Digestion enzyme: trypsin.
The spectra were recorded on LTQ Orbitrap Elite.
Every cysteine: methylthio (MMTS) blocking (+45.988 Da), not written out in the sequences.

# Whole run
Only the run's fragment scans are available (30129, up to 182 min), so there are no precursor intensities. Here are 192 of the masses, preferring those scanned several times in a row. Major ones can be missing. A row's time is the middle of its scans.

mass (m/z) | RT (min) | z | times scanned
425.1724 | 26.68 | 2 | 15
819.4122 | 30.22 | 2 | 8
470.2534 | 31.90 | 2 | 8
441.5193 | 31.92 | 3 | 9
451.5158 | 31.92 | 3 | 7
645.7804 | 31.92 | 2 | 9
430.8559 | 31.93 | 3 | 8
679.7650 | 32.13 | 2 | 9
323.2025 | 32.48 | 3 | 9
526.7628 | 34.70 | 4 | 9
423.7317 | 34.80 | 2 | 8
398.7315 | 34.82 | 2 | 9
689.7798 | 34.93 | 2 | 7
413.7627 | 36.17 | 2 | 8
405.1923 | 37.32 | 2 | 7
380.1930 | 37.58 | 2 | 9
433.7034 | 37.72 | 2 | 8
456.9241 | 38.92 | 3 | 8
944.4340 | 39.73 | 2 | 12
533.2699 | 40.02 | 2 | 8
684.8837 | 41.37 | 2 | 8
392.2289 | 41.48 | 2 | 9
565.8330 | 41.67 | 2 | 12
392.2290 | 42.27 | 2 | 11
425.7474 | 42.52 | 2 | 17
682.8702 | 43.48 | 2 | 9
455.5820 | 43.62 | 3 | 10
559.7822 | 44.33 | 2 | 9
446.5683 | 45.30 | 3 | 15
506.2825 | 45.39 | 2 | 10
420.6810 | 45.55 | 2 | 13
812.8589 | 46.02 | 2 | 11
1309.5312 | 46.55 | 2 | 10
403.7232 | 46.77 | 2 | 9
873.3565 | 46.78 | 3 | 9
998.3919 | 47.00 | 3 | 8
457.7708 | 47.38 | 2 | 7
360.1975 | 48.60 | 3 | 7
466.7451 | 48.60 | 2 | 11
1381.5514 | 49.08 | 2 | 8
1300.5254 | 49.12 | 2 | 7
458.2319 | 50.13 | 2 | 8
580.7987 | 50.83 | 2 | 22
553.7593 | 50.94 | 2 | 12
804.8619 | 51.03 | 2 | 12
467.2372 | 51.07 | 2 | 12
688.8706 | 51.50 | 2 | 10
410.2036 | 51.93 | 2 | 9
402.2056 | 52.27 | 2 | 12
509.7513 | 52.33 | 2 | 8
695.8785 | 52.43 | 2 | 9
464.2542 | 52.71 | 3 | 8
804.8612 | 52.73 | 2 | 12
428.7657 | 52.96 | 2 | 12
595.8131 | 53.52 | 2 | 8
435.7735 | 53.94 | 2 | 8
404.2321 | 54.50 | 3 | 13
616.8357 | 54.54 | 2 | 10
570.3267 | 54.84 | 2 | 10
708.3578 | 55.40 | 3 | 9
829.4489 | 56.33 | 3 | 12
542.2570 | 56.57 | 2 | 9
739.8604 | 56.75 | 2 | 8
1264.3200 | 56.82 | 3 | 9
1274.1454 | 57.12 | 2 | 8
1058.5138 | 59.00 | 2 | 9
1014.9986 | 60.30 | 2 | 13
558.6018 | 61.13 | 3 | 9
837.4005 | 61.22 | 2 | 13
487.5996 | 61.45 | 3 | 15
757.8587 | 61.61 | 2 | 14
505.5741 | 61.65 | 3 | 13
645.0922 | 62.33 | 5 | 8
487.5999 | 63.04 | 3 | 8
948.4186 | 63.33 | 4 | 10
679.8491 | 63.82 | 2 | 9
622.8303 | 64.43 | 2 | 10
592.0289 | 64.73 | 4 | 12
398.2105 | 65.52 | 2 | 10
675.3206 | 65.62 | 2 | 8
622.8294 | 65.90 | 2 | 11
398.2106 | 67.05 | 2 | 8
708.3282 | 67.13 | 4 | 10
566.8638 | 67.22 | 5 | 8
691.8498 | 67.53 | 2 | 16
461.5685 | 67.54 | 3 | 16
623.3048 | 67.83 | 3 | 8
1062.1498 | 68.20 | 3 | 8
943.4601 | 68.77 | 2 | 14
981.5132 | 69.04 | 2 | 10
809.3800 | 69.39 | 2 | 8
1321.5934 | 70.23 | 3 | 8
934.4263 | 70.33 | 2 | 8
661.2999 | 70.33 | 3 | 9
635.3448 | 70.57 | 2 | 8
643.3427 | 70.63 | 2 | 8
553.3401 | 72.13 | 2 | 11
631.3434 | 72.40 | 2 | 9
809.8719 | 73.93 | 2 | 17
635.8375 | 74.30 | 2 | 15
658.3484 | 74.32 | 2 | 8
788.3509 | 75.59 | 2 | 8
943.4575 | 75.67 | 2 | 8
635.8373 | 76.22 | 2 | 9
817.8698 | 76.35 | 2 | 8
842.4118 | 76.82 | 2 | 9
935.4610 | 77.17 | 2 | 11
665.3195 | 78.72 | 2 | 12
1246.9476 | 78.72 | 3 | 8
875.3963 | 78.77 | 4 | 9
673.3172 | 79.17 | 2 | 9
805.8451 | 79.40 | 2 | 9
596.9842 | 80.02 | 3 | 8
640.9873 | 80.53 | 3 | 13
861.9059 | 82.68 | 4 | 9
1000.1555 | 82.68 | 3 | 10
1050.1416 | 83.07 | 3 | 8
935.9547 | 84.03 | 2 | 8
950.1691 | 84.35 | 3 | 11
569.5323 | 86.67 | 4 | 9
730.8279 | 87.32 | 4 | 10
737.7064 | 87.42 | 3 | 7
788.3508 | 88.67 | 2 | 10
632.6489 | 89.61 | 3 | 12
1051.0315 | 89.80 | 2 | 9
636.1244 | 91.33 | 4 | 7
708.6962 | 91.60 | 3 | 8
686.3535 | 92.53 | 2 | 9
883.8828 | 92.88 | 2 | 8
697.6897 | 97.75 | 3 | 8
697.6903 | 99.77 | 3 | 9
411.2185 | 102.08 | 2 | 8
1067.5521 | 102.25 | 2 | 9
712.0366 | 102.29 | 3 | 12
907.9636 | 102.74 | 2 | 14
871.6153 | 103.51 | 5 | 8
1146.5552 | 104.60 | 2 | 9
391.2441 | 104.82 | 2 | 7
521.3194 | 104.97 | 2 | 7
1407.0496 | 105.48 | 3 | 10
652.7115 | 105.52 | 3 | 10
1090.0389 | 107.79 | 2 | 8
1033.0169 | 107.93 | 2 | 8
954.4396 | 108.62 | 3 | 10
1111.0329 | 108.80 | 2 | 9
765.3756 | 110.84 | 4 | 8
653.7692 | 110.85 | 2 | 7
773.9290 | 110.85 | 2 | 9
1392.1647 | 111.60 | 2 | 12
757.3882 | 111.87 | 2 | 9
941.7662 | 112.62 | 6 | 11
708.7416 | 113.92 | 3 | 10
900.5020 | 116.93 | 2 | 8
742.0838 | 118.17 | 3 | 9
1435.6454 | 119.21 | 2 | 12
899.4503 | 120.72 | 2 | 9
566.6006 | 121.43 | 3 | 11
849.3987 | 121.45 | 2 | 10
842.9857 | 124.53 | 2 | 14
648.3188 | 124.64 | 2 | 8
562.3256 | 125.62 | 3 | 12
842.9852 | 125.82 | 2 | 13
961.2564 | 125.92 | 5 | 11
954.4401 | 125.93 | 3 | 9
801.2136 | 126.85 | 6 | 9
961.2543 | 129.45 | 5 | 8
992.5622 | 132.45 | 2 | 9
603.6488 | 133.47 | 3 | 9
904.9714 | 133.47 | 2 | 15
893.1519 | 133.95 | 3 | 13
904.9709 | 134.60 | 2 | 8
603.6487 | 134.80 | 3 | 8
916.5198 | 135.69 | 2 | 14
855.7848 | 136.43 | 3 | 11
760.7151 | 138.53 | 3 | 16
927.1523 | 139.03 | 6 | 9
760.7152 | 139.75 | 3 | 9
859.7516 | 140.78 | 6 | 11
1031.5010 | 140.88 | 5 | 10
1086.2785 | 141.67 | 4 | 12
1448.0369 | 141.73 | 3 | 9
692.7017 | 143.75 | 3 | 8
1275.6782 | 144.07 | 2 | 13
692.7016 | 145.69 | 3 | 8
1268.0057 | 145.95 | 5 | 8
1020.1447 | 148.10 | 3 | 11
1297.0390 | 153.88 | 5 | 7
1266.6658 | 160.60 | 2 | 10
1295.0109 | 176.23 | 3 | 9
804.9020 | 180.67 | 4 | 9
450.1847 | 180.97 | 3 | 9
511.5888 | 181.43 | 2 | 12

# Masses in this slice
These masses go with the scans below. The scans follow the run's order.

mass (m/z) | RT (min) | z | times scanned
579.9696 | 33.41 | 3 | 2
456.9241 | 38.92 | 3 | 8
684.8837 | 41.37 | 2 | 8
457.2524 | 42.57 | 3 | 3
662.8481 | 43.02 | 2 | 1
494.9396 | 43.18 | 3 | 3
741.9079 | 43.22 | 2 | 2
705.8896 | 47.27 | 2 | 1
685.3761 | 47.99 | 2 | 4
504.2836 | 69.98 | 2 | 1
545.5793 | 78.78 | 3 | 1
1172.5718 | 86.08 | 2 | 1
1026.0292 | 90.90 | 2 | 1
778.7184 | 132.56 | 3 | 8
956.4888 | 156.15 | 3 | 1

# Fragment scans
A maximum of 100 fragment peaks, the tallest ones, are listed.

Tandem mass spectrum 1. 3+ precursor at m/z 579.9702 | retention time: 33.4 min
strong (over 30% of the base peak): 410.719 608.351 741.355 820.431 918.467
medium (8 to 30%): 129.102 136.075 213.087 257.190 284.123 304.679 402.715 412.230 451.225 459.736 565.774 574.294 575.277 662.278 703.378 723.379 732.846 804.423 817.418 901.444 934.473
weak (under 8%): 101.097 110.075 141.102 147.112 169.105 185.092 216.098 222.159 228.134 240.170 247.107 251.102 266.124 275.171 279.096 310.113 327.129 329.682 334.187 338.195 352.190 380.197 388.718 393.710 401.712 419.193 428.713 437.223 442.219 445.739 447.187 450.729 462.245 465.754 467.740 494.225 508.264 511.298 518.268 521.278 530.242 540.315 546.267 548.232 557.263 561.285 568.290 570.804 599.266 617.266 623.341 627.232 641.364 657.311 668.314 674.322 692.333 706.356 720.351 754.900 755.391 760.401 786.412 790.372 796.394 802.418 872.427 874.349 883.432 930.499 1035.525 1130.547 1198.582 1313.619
Peptide call: unknown

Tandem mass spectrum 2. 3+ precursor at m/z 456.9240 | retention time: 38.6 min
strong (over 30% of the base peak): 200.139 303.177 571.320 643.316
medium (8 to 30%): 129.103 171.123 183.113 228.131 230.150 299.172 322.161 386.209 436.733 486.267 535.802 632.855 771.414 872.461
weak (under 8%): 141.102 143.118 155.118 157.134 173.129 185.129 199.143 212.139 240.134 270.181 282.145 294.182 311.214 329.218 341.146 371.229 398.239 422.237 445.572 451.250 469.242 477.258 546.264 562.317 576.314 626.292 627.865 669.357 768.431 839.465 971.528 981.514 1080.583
Peptide call: NLAVVTKPGADQR [99%]
What each peak is:
ion	m/z
LA-CO internal	157.134
LA internal	185.129
VV internal	199.143
a2	200.139
TK-H2O internal	212.139
b2	228.131
TK internal	230.150
AVV internal	270.181
b3-NH3	282.145
b3	299.172
y2	303.177
y6^2	322.161
VTK internal	329.218
PGAD internal	341.146
AVVT internal	371.229
y7^2	386.209
b4	398.239
y8^2	436.733
parent-NH3^3	451.250
y9-H2O^2	477.258
y9^2	486.267
y10^2	535.802
y5	546.264
y11-H2O^2	562.317
y11^2	571.320
y6-NH3	626.292
y12^2	627.865
y6	643.316
y7	771.414
y8	872.461
y9	971.528

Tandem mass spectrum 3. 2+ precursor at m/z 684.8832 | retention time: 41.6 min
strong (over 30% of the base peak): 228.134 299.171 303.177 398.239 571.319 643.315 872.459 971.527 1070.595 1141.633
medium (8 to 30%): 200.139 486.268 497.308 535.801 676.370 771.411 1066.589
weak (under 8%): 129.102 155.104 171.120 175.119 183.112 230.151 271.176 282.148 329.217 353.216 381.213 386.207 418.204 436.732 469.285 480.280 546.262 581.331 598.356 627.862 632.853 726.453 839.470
The same neutral mass as scan 2, at another charge, but 3 min later. Shared peaks include scan 2's y7^2, y8, y8^2, y9, y9^2, y10^2, y11^2 and y12^2.
Peptide call: NLAVVTKPGADQR [99%]
What each peak is:
ion	m/z
y1	175.119
a2	200.139
b2	228.134
TK internal	230.151
a3	271.176
b3-NH3	282.148
b3	299.171
y2	303.177
VTK internal	329.217
b4-NH3	381.213
y7^2	386.207
b4	398.239
y3	418.204
y8^2	436.732
b5-NH3	480.280
y9^2	486.268
b5	497.308
y10^2	535.801
y5	546.262
y11^2	571.319
b6-NH3	581.331
b6	598.356
y12^2	627.862
y6	643.315
parent-NH3^2	676.370
b7	726.453
y7	771.411
y8	872.459
y9	971.527
b11	1066.589
y10	1070.595
y11	1141.633

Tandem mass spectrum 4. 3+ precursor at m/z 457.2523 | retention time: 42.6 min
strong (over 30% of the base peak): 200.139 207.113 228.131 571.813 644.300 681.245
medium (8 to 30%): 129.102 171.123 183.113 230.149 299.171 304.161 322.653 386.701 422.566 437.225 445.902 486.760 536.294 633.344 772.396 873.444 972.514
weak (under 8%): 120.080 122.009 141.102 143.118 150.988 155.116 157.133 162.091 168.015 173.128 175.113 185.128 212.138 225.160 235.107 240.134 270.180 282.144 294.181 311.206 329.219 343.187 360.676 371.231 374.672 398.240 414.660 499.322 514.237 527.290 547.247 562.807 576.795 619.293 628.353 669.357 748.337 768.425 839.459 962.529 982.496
Against scan 3, the neutral mass is about 0.98 Da heavier. Recurring here: scan 3's b2, b3 and b4. Moved by the same mass, divided by the ion's charge: scan 3's y2 to 304.161, y5 to 547.247, y6 to 644.300, y7 to 772.396, y7^2 to 386.701.
Peptide call: NLAVVTKPGADQ[+0.9840]R [99%]
What each peak is:
ion	m/z
LA-CO internal	157.133
LA internal	185.128
a2	200.139
TK-H2O internal	212.138
b2	228.131
TK internal	230.149
AVV internal	270.180
b3-NH3	282.144
b3	299.171
y2	304.161
VTK-H2O internal	311.206
y6^2	322.653
VTK internal	329.219
AVVT internal	371.231
y7^2	386.701
b4	398.240
y8^2	437.225
y9^2	486.760
y10-H2O^2	527.290
y10^2	536.294
y5	547.247
y11-H2O^2	562.807
y11^2	571.813
y12^2	628.353
y6	644.300
y7	772.396
y8	873.444
y9	972.514

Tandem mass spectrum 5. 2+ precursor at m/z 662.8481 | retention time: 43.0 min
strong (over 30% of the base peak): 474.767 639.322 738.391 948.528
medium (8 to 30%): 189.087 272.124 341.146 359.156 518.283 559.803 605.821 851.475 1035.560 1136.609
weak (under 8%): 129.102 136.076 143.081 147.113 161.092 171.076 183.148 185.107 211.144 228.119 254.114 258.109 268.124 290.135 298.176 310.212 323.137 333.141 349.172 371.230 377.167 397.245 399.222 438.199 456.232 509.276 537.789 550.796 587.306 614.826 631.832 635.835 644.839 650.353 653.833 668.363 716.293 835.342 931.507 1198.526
Peptide call: TSTSMTATQRIK [75%] or none of these [25%]
What each peak is:
ion	m/z
y1-H2O	129.102
y1	147.113
a2	161.092
b2-H2O	171.076
b2	189.087
b3-H2O	272.124
b3	290.135
a4	349.172
b4-H2O	359.156
b4	377.167
y8^2	474.767
y9-H2O^2	509.276
y9^2	518.283
y10-H2O^2	559.803
y8-NH3	931.507
y8	948.528
y9	1035.560
y10	1136.609

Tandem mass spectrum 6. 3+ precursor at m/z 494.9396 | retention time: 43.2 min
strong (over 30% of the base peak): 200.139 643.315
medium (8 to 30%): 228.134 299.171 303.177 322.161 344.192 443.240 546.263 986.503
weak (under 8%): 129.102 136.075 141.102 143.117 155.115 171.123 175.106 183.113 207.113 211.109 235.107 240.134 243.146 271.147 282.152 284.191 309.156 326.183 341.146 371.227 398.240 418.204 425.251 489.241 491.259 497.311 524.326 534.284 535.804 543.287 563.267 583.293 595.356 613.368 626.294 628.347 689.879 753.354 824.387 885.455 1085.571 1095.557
Relative to scan 3, this peptide measures about 114.05 Da heavier. Recurring here: that scan's b2, b3, b4, b5, y2, y3, y5 and y6. Shifted by that mass, divided by the ion's charge: scan 3's y7 to 885.455, y8 to 986.503, y9 to 1085.571, y9^2 to 543.287, y11^2 to 628.347.
Peptide call: NLAVVTK[+114.0429]PGADQR [90%]
What each peak is:
ion	m/z
a2	200.139
b2-NH3	211.109
b2	228.134
b3	299.171
y2	303.177
y6^2	322.161
TK[+114.0429]-H2O internal	326.183
PGAD internal	341.146
TK[+114.0429] internal	344.192
AVVT internal	371.227
b4	398.240
y3	418.204
y4	489.241
b5	497.311
y9-H2O^2	534.284
y9^2	543.287
y5	546.263
y6-NH3	626.294
y11^2	628.347
y6	643.315
y7	885.455
y8	986.503
y9	1085.571

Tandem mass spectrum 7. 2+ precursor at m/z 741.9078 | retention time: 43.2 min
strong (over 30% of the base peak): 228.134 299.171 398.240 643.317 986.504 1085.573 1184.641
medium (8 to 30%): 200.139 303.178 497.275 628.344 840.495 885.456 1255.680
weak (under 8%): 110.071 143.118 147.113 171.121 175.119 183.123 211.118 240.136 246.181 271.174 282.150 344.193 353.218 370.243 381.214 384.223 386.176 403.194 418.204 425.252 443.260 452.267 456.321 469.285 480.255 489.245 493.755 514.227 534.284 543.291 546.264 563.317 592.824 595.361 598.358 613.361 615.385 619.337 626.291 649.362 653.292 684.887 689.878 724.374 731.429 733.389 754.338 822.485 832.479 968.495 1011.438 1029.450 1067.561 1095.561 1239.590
Same neutral mass as scan 6, at another charge and at about the same time. The peaks in common include that scan's y4, y5, y6, y7, y8, y9, y9^2 and y11^2.
Peptide call: NLAVVTK[+114.0429]PGADQR [90%]
What each peak is:
ion	m/z
y1	175.119
a2	200.139
b2	228.134
a3	271.174
b3	299.171
y2	303.178
TK[+114.0429] internal	344.193
a4	370.243
b4-NH3	381.214
b4	398.240
y3	418.204
VTK[+114.0429]-H2O internal	425.252
VTK[+114.0429] internal	443.260
y4	489.245
y8^2	493.755
y9-H2O^2	534.284
y9^2	543.291
y5	546.264
y10^2	592.824
b6	598.358
y11-H2O^2	619.337
y6-NH3	626.291
y11^2	628.344
y6	643.317
y12^2	684.887
parent-NH3^2	733.389
b7-H2O	822.485
b7	840.495
y7	885.456
y8-H2O	968.495
y8	986.504
y9-H2O	1067.561
y9	1085.573
y10	1184.641
y11	1255.680

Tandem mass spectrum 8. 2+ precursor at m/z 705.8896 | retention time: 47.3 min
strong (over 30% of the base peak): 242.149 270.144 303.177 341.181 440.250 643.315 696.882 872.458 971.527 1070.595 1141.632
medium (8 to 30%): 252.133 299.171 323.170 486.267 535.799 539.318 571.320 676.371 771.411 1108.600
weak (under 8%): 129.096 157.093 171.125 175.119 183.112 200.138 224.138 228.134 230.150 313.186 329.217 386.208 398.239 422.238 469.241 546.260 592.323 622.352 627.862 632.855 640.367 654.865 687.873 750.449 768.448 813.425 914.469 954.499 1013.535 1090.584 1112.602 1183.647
Against scan 3, this peptide measures about 42.01 Da heavier. The peaks in common include scan 3's y8, y9, y9^2, y10, y10^2, y11, y11^2 and y12^2. Moved by the same mass: that scan's b2 to 270.144, b3 to 341.181, b4 to 440.250, b5 to 539.318, b6 to 640.367.
Peptide call: [+42.0106]-NLAVVTKPGADQR [75%] or none of these [25%]
What each peak is:
ion	m/z
y1	175.119
TK internal	230.150
a2	242.149
b2-H2O	252.133
b2	270.144
y2	303.177
a3	313.186
b3-H2O	323.170
VTK internal	329.217
b3	341.181
y7^2	386.208
b4-H2O	422.238
b4	440.250
y9^2	486.267
y10^2	535.799
b5	539.318
y5	546.260
y11^2	571.320
b6-H2O	622.352
y12^2	627.862
b6	640.367
y6	643.315
parent-H2O^2	696.882
b7-H2O	750.449
y7	771.411
y8	872.458
y9-NH3	954.499
y9	971.527
y10	1070.595
b11-H2O	1090.584
b11	1108.600
y11	1141.632

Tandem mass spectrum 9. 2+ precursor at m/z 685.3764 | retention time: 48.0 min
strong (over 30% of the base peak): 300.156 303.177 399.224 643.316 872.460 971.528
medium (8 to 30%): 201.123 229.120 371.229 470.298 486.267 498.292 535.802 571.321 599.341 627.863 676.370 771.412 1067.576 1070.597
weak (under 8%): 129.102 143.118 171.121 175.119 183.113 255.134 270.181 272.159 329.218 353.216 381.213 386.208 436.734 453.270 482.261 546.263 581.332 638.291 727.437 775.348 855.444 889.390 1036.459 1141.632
Compared with scan 3, this peptide measures about 0.99 Da heavier. The peaks in common include that scan's y8^2, y9, y9^2, y10, y10^2, y11, y11^2 and y12^2. Shifted by that mass: scan 3's b2 to 229.120, b3 to 300.156, b4 to 399.224, b5 to 498.292, b6 to 599.341.
Peptide call: N[+0.9840]LAVVTKPGADQR [99%]
What each peak is:
ion	m/z
y1	175.119
a2	201.123
b2	229.120
AVV internal	270.181
a3	272.159
b3	300.156
y2	303.177
VTK internal	329.218
a4	371.229
b4-H2O	381.213
y7^2	386.208
b4	399.224
y8^2	436.734
a5	470.298
y9^2	486.267
b5	498.292
y10^2	535.802
y5	546.263
y11^2	571.321
b6-H2O	581.332
b6	599.341
y12^2	627.863
y6	643.316
parent-H2O^2	676.370
b7	727.437
y7	771.412
y8	872.460
y9	971.528
b11	1067.576
y10	1070.597
y11	1141.632

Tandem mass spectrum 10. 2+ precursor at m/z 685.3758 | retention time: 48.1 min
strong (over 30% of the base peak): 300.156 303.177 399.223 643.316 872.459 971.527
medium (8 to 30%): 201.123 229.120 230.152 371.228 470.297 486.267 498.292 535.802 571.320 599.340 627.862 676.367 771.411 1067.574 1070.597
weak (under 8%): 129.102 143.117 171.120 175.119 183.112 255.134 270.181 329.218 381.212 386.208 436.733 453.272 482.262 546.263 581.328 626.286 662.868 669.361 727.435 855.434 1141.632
The same precursor as scan 9 and at about the same time. Shared peaks include scan 9's y8^2, y9, y9^2, y10, y10^2, y11, y11^2 and y12^2.
Peptide call: N[+0.9840]LAVVTKPGADQR [99%]
What each peak is:
ion	m/z
y1	175.119
a2	201.123
b2	229.120
TK internal	230.152
AVV internal	270.181
b3	300.156
y2	303.177
VTK internal	329.218
a4	371.228
b4-H2O	381.212
y7^2	386.208
b4	399.223
y8^2	436.733
a5	470.297
y9^2	486.267
b5	498.292
y10^2	535.802
y5	546.263
y11^2	571.320
b6-H2O	581.328
b6	599.340
y6-NH3	626.286
y12^2	627.862
y6	643.316
parent-H2O^2	676.367
b7	727.435
y7	771.411
y8-NH3	855.434
y8	872.459
y9	971.527
b11	1067.574
y10	1070.597
y11	1141.632

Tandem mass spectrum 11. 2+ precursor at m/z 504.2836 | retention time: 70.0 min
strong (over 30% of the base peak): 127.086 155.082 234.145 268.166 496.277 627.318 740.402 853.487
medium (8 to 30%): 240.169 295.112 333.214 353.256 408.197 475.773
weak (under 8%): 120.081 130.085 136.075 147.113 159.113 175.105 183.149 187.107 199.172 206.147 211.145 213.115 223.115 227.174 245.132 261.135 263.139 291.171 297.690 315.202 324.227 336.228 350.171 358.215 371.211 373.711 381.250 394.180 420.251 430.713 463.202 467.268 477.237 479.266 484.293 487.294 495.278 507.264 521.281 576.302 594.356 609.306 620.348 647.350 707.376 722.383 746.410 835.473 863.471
Peptide call: GPLIMYVSK [99%]
What each peak is:
ion	m/z
a2	127.086
y1-NH3	130.085
immonium Y	136.075
y1	147.113
b2	155.082
VS-CO internal	159.113
PL-CO internal	183.149
VS internal	187.107
PL internal	211.145
LI internal	227.174
y2	234.145
a3	240.169
IM internal	245.132
YV internal	263.139
b3	268.166
MY internal	295.112
y3-H2O	315.202
PLI internal	324.227
y3	333.214
YVS internal	350.171
a4	353.256
LIM internal	358.215
b4	381.250
MYV internal	394.180
IMY internal	408.197
y8^2	475.773
parent-H2O^2	495.278
y4	496.277
IMYV internal	507.264
LIMY internal	521.281
y5-H2O	609.306
y5	627.318
y6	740.402
y7-H2O	835.473
y7	853.487

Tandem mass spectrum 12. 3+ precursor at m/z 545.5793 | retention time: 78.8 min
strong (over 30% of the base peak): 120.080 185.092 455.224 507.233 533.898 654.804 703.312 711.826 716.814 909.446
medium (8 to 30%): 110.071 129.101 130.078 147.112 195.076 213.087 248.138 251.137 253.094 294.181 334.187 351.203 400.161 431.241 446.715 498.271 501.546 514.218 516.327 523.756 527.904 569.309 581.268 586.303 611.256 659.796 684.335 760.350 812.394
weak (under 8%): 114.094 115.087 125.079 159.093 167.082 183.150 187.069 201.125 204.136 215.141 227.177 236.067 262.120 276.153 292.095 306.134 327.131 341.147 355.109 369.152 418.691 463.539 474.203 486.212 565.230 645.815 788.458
Peptide call: DPNFDHPQDAFGFK [99%]
What each peak is:
ion	m/z
immonium H	110.071
immonium F	120.080
y1-H2O	129.101
y1	147.112
a2	185.092
DA internal	187.069
b2-H2O	195.076
b2	213.087
DH internal	253.094
NF internal	262.120
y2	294.181
b3	327.131
PQD internal	341.147
y3	351.203
FDH internal	400.161
y8-NH3^2	446.715
y8^2	455.224
b4	474.203
y4	498.271
y13^3	507.233
y9^2	523.756
y5	569.309
y10^2	581.268
PNFDH internal	611.256
y11^2	654.804
y6	684.335
y12-NH3^2	703.312
y12^2	711.826
y13^2	760.350
y7	812.394
y8	909.446

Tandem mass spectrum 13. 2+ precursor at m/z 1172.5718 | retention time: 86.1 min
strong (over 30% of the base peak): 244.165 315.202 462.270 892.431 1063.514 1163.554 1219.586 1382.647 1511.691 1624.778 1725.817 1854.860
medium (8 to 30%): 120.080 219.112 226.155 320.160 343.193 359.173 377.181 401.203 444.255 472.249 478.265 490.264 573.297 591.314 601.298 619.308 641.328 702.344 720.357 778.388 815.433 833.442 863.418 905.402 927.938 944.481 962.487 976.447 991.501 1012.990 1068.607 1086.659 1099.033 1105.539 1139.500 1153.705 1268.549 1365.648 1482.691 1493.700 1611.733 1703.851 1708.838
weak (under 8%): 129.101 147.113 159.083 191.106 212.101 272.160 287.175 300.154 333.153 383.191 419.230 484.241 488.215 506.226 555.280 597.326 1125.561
Peptide call: FATGIETLEYNNVNHYYAPK [90%]
What each peak is:
ion	m/z
immonium F	120.080
y1-H2O	129.101
y1	147.113
b2	219.112
y2-H2O	226.155
y2	244.165
TGI internal	272.160
GIE internal	300.154
y3	315.202
b3	320.160
b4-H2O	359.173
b4	377.181
TGIE internal	401.203
a5	462.270
b5-H2O	472.249
y4	478.265
b5	490.264
a6	591.314
b6-H2O	601.298
b6	619.308
y5	641.328
b7-H2O	702.344
b7	720.357
y6	778.388
b8-H2O	815.433
b8	833.442
y14^2	863.418
y7	892.431
y15^2	927.938
b9-H2O	944.481
b9	962.487
y8	991.501
y17^2	1012.990
y18^2	1063.514
y19^2	1099.033
y9	1105.539
parent-H2O^2	1163.554
y10	1219.586
y11	1382.647
y12	1511.691
y13	1624.778
y14	1725.817
y15	1854.860

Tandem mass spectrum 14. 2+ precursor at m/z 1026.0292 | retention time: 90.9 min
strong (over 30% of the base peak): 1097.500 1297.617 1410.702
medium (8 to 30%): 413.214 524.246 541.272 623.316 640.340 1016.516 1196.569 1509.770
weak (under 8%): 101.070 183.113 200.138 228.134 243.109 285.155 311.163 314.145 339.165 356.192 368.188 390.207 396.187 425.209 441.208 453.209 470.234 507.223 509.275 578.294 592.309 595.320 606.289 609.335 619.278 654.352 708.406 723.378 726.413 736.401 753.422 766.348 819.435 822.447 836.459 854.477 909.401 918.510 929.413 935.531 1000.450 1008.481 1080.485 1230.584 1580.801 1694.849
Peptide call: QVKN[+0.9840]AVITVPAYFNDSQR [40%] or QVKNAVITVPAYFNDSQR via the M+1 peak [35%] or Q[+0.9840]VKNAVITVPAYFNDSQR [10%]
What each peak is (best match):
ion	m/z
a1	101.070
a2	200.138
b2	228.134
y3	390.207
y5	619.278
y6	766.348
y7	929.413
y8	1000.450
y9	1097.500
y10	1196.569
y11	1297.617
y12	1410.702
y13	1509.770
y14	1580.801

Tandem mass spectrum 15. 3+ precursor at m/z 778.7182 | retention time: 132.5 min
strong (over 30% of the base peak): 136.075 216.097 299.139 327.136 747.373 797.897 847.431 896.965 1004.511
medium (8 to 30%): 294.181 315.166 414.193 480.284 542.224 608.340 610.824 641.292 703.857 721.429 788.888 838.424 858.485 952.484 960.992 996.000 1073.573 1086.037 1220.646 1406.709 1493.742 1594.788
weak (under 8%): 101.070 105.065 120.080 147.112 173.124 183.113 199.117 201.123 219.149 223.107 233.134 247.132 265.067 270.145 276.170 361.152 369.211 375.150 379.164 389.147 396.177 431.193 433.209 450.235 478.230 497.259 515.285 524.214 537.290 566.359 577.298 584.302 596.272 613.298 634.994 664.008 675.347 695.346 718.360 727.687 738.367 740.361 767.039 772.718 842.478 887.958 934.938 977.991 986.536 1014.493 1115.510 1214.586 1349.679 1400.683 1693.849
Peptide call: unknown

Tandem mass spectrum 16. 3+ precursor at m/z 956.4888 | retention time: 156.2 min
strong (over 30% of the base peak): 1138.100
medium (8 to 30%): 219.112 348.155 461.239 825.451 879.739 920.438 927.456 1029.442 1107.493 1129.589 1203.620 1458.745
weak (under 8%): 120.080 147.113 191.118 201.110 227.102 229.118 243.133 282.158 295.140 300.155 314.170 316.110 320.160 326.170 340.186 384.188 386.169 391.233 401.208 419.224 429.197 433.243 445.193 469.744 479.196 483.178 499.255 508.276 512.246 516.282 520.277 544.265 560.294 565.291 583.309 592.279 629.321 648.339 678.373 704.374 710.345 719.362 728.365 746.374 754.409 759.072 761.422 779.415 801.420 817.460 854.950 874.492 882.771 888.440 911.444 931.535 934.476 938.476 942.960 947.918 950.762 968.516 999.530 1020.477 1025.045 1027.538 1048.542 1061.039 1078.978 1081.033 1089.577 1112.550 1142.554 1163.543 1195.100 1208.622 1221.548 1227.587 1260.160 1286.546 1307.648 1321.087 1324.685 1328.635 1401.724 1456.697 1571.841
Peptide call: FAELMPEILNHIGPNQMGLLQELMK via the M+1 peak [90%]
What each peak is:
ion	m/z
immonium F	120.080
y1	147.113
a2	191.118
b2	219.112
PE internal	227.102
EL internal	243.133
AEL internal	314.170
a3	320.160
PEI internal	340.186
b3	348.155
y3	391.233
a4	433.243
b4	461.239
y4	520.277
b5	592.279
y5	648.339
PEILNH internal	704.374
y6	761.422
y15^2	854.950
y8	931.535
y17^2	968.516
y18^2	1025.045
y19^2	1089.577
y20-NH3^2	1129.589
y20^2	1138.100
y21-NH3^2	1195.100
y21^2	1203.620
y22^2	1260.160
y23^2	1324.685
y12	1401.724
y13	1458.745
y14	1571.841

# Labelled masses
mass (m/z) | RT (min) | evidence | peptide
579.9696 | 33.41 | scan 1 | not assigned
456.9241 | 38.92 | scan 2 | NLAVVTKPGADQR
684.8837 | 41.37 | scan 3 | NLAVVTKPGADQR
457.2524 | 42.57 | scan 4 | NLAVVTKPGADQ[+0.9840]R
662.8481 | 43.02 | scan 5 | TSTSMTATQRIK (uncertain)
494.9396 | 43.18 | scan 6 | NLAVVTK[+114.0429]PGADQR
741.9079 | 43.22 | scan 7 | NLAVVTK[+114.0429]PGADQR
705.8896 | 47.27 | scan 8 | [+42.0106]-NLAVVTKPGADQR (uncertain)
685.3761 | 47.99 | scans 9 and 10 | N[+0.9840]LAVVTKPGADQR
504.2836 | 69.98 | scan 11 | GPLIMYVSK
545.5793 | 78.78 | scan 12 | DPNFDHPQDAFGFK
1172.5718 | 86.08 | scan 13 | FATGIETLEYNNVNHYYAPK
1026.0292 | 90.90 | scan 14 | QVKN[+0.9840]AVITVPAYFNDSQR (uncertain)
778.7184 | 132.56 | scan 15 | not assigned
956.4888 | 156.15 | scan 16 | FAELMPEILNHIGPNQMGLLQELMK via the M+1 peak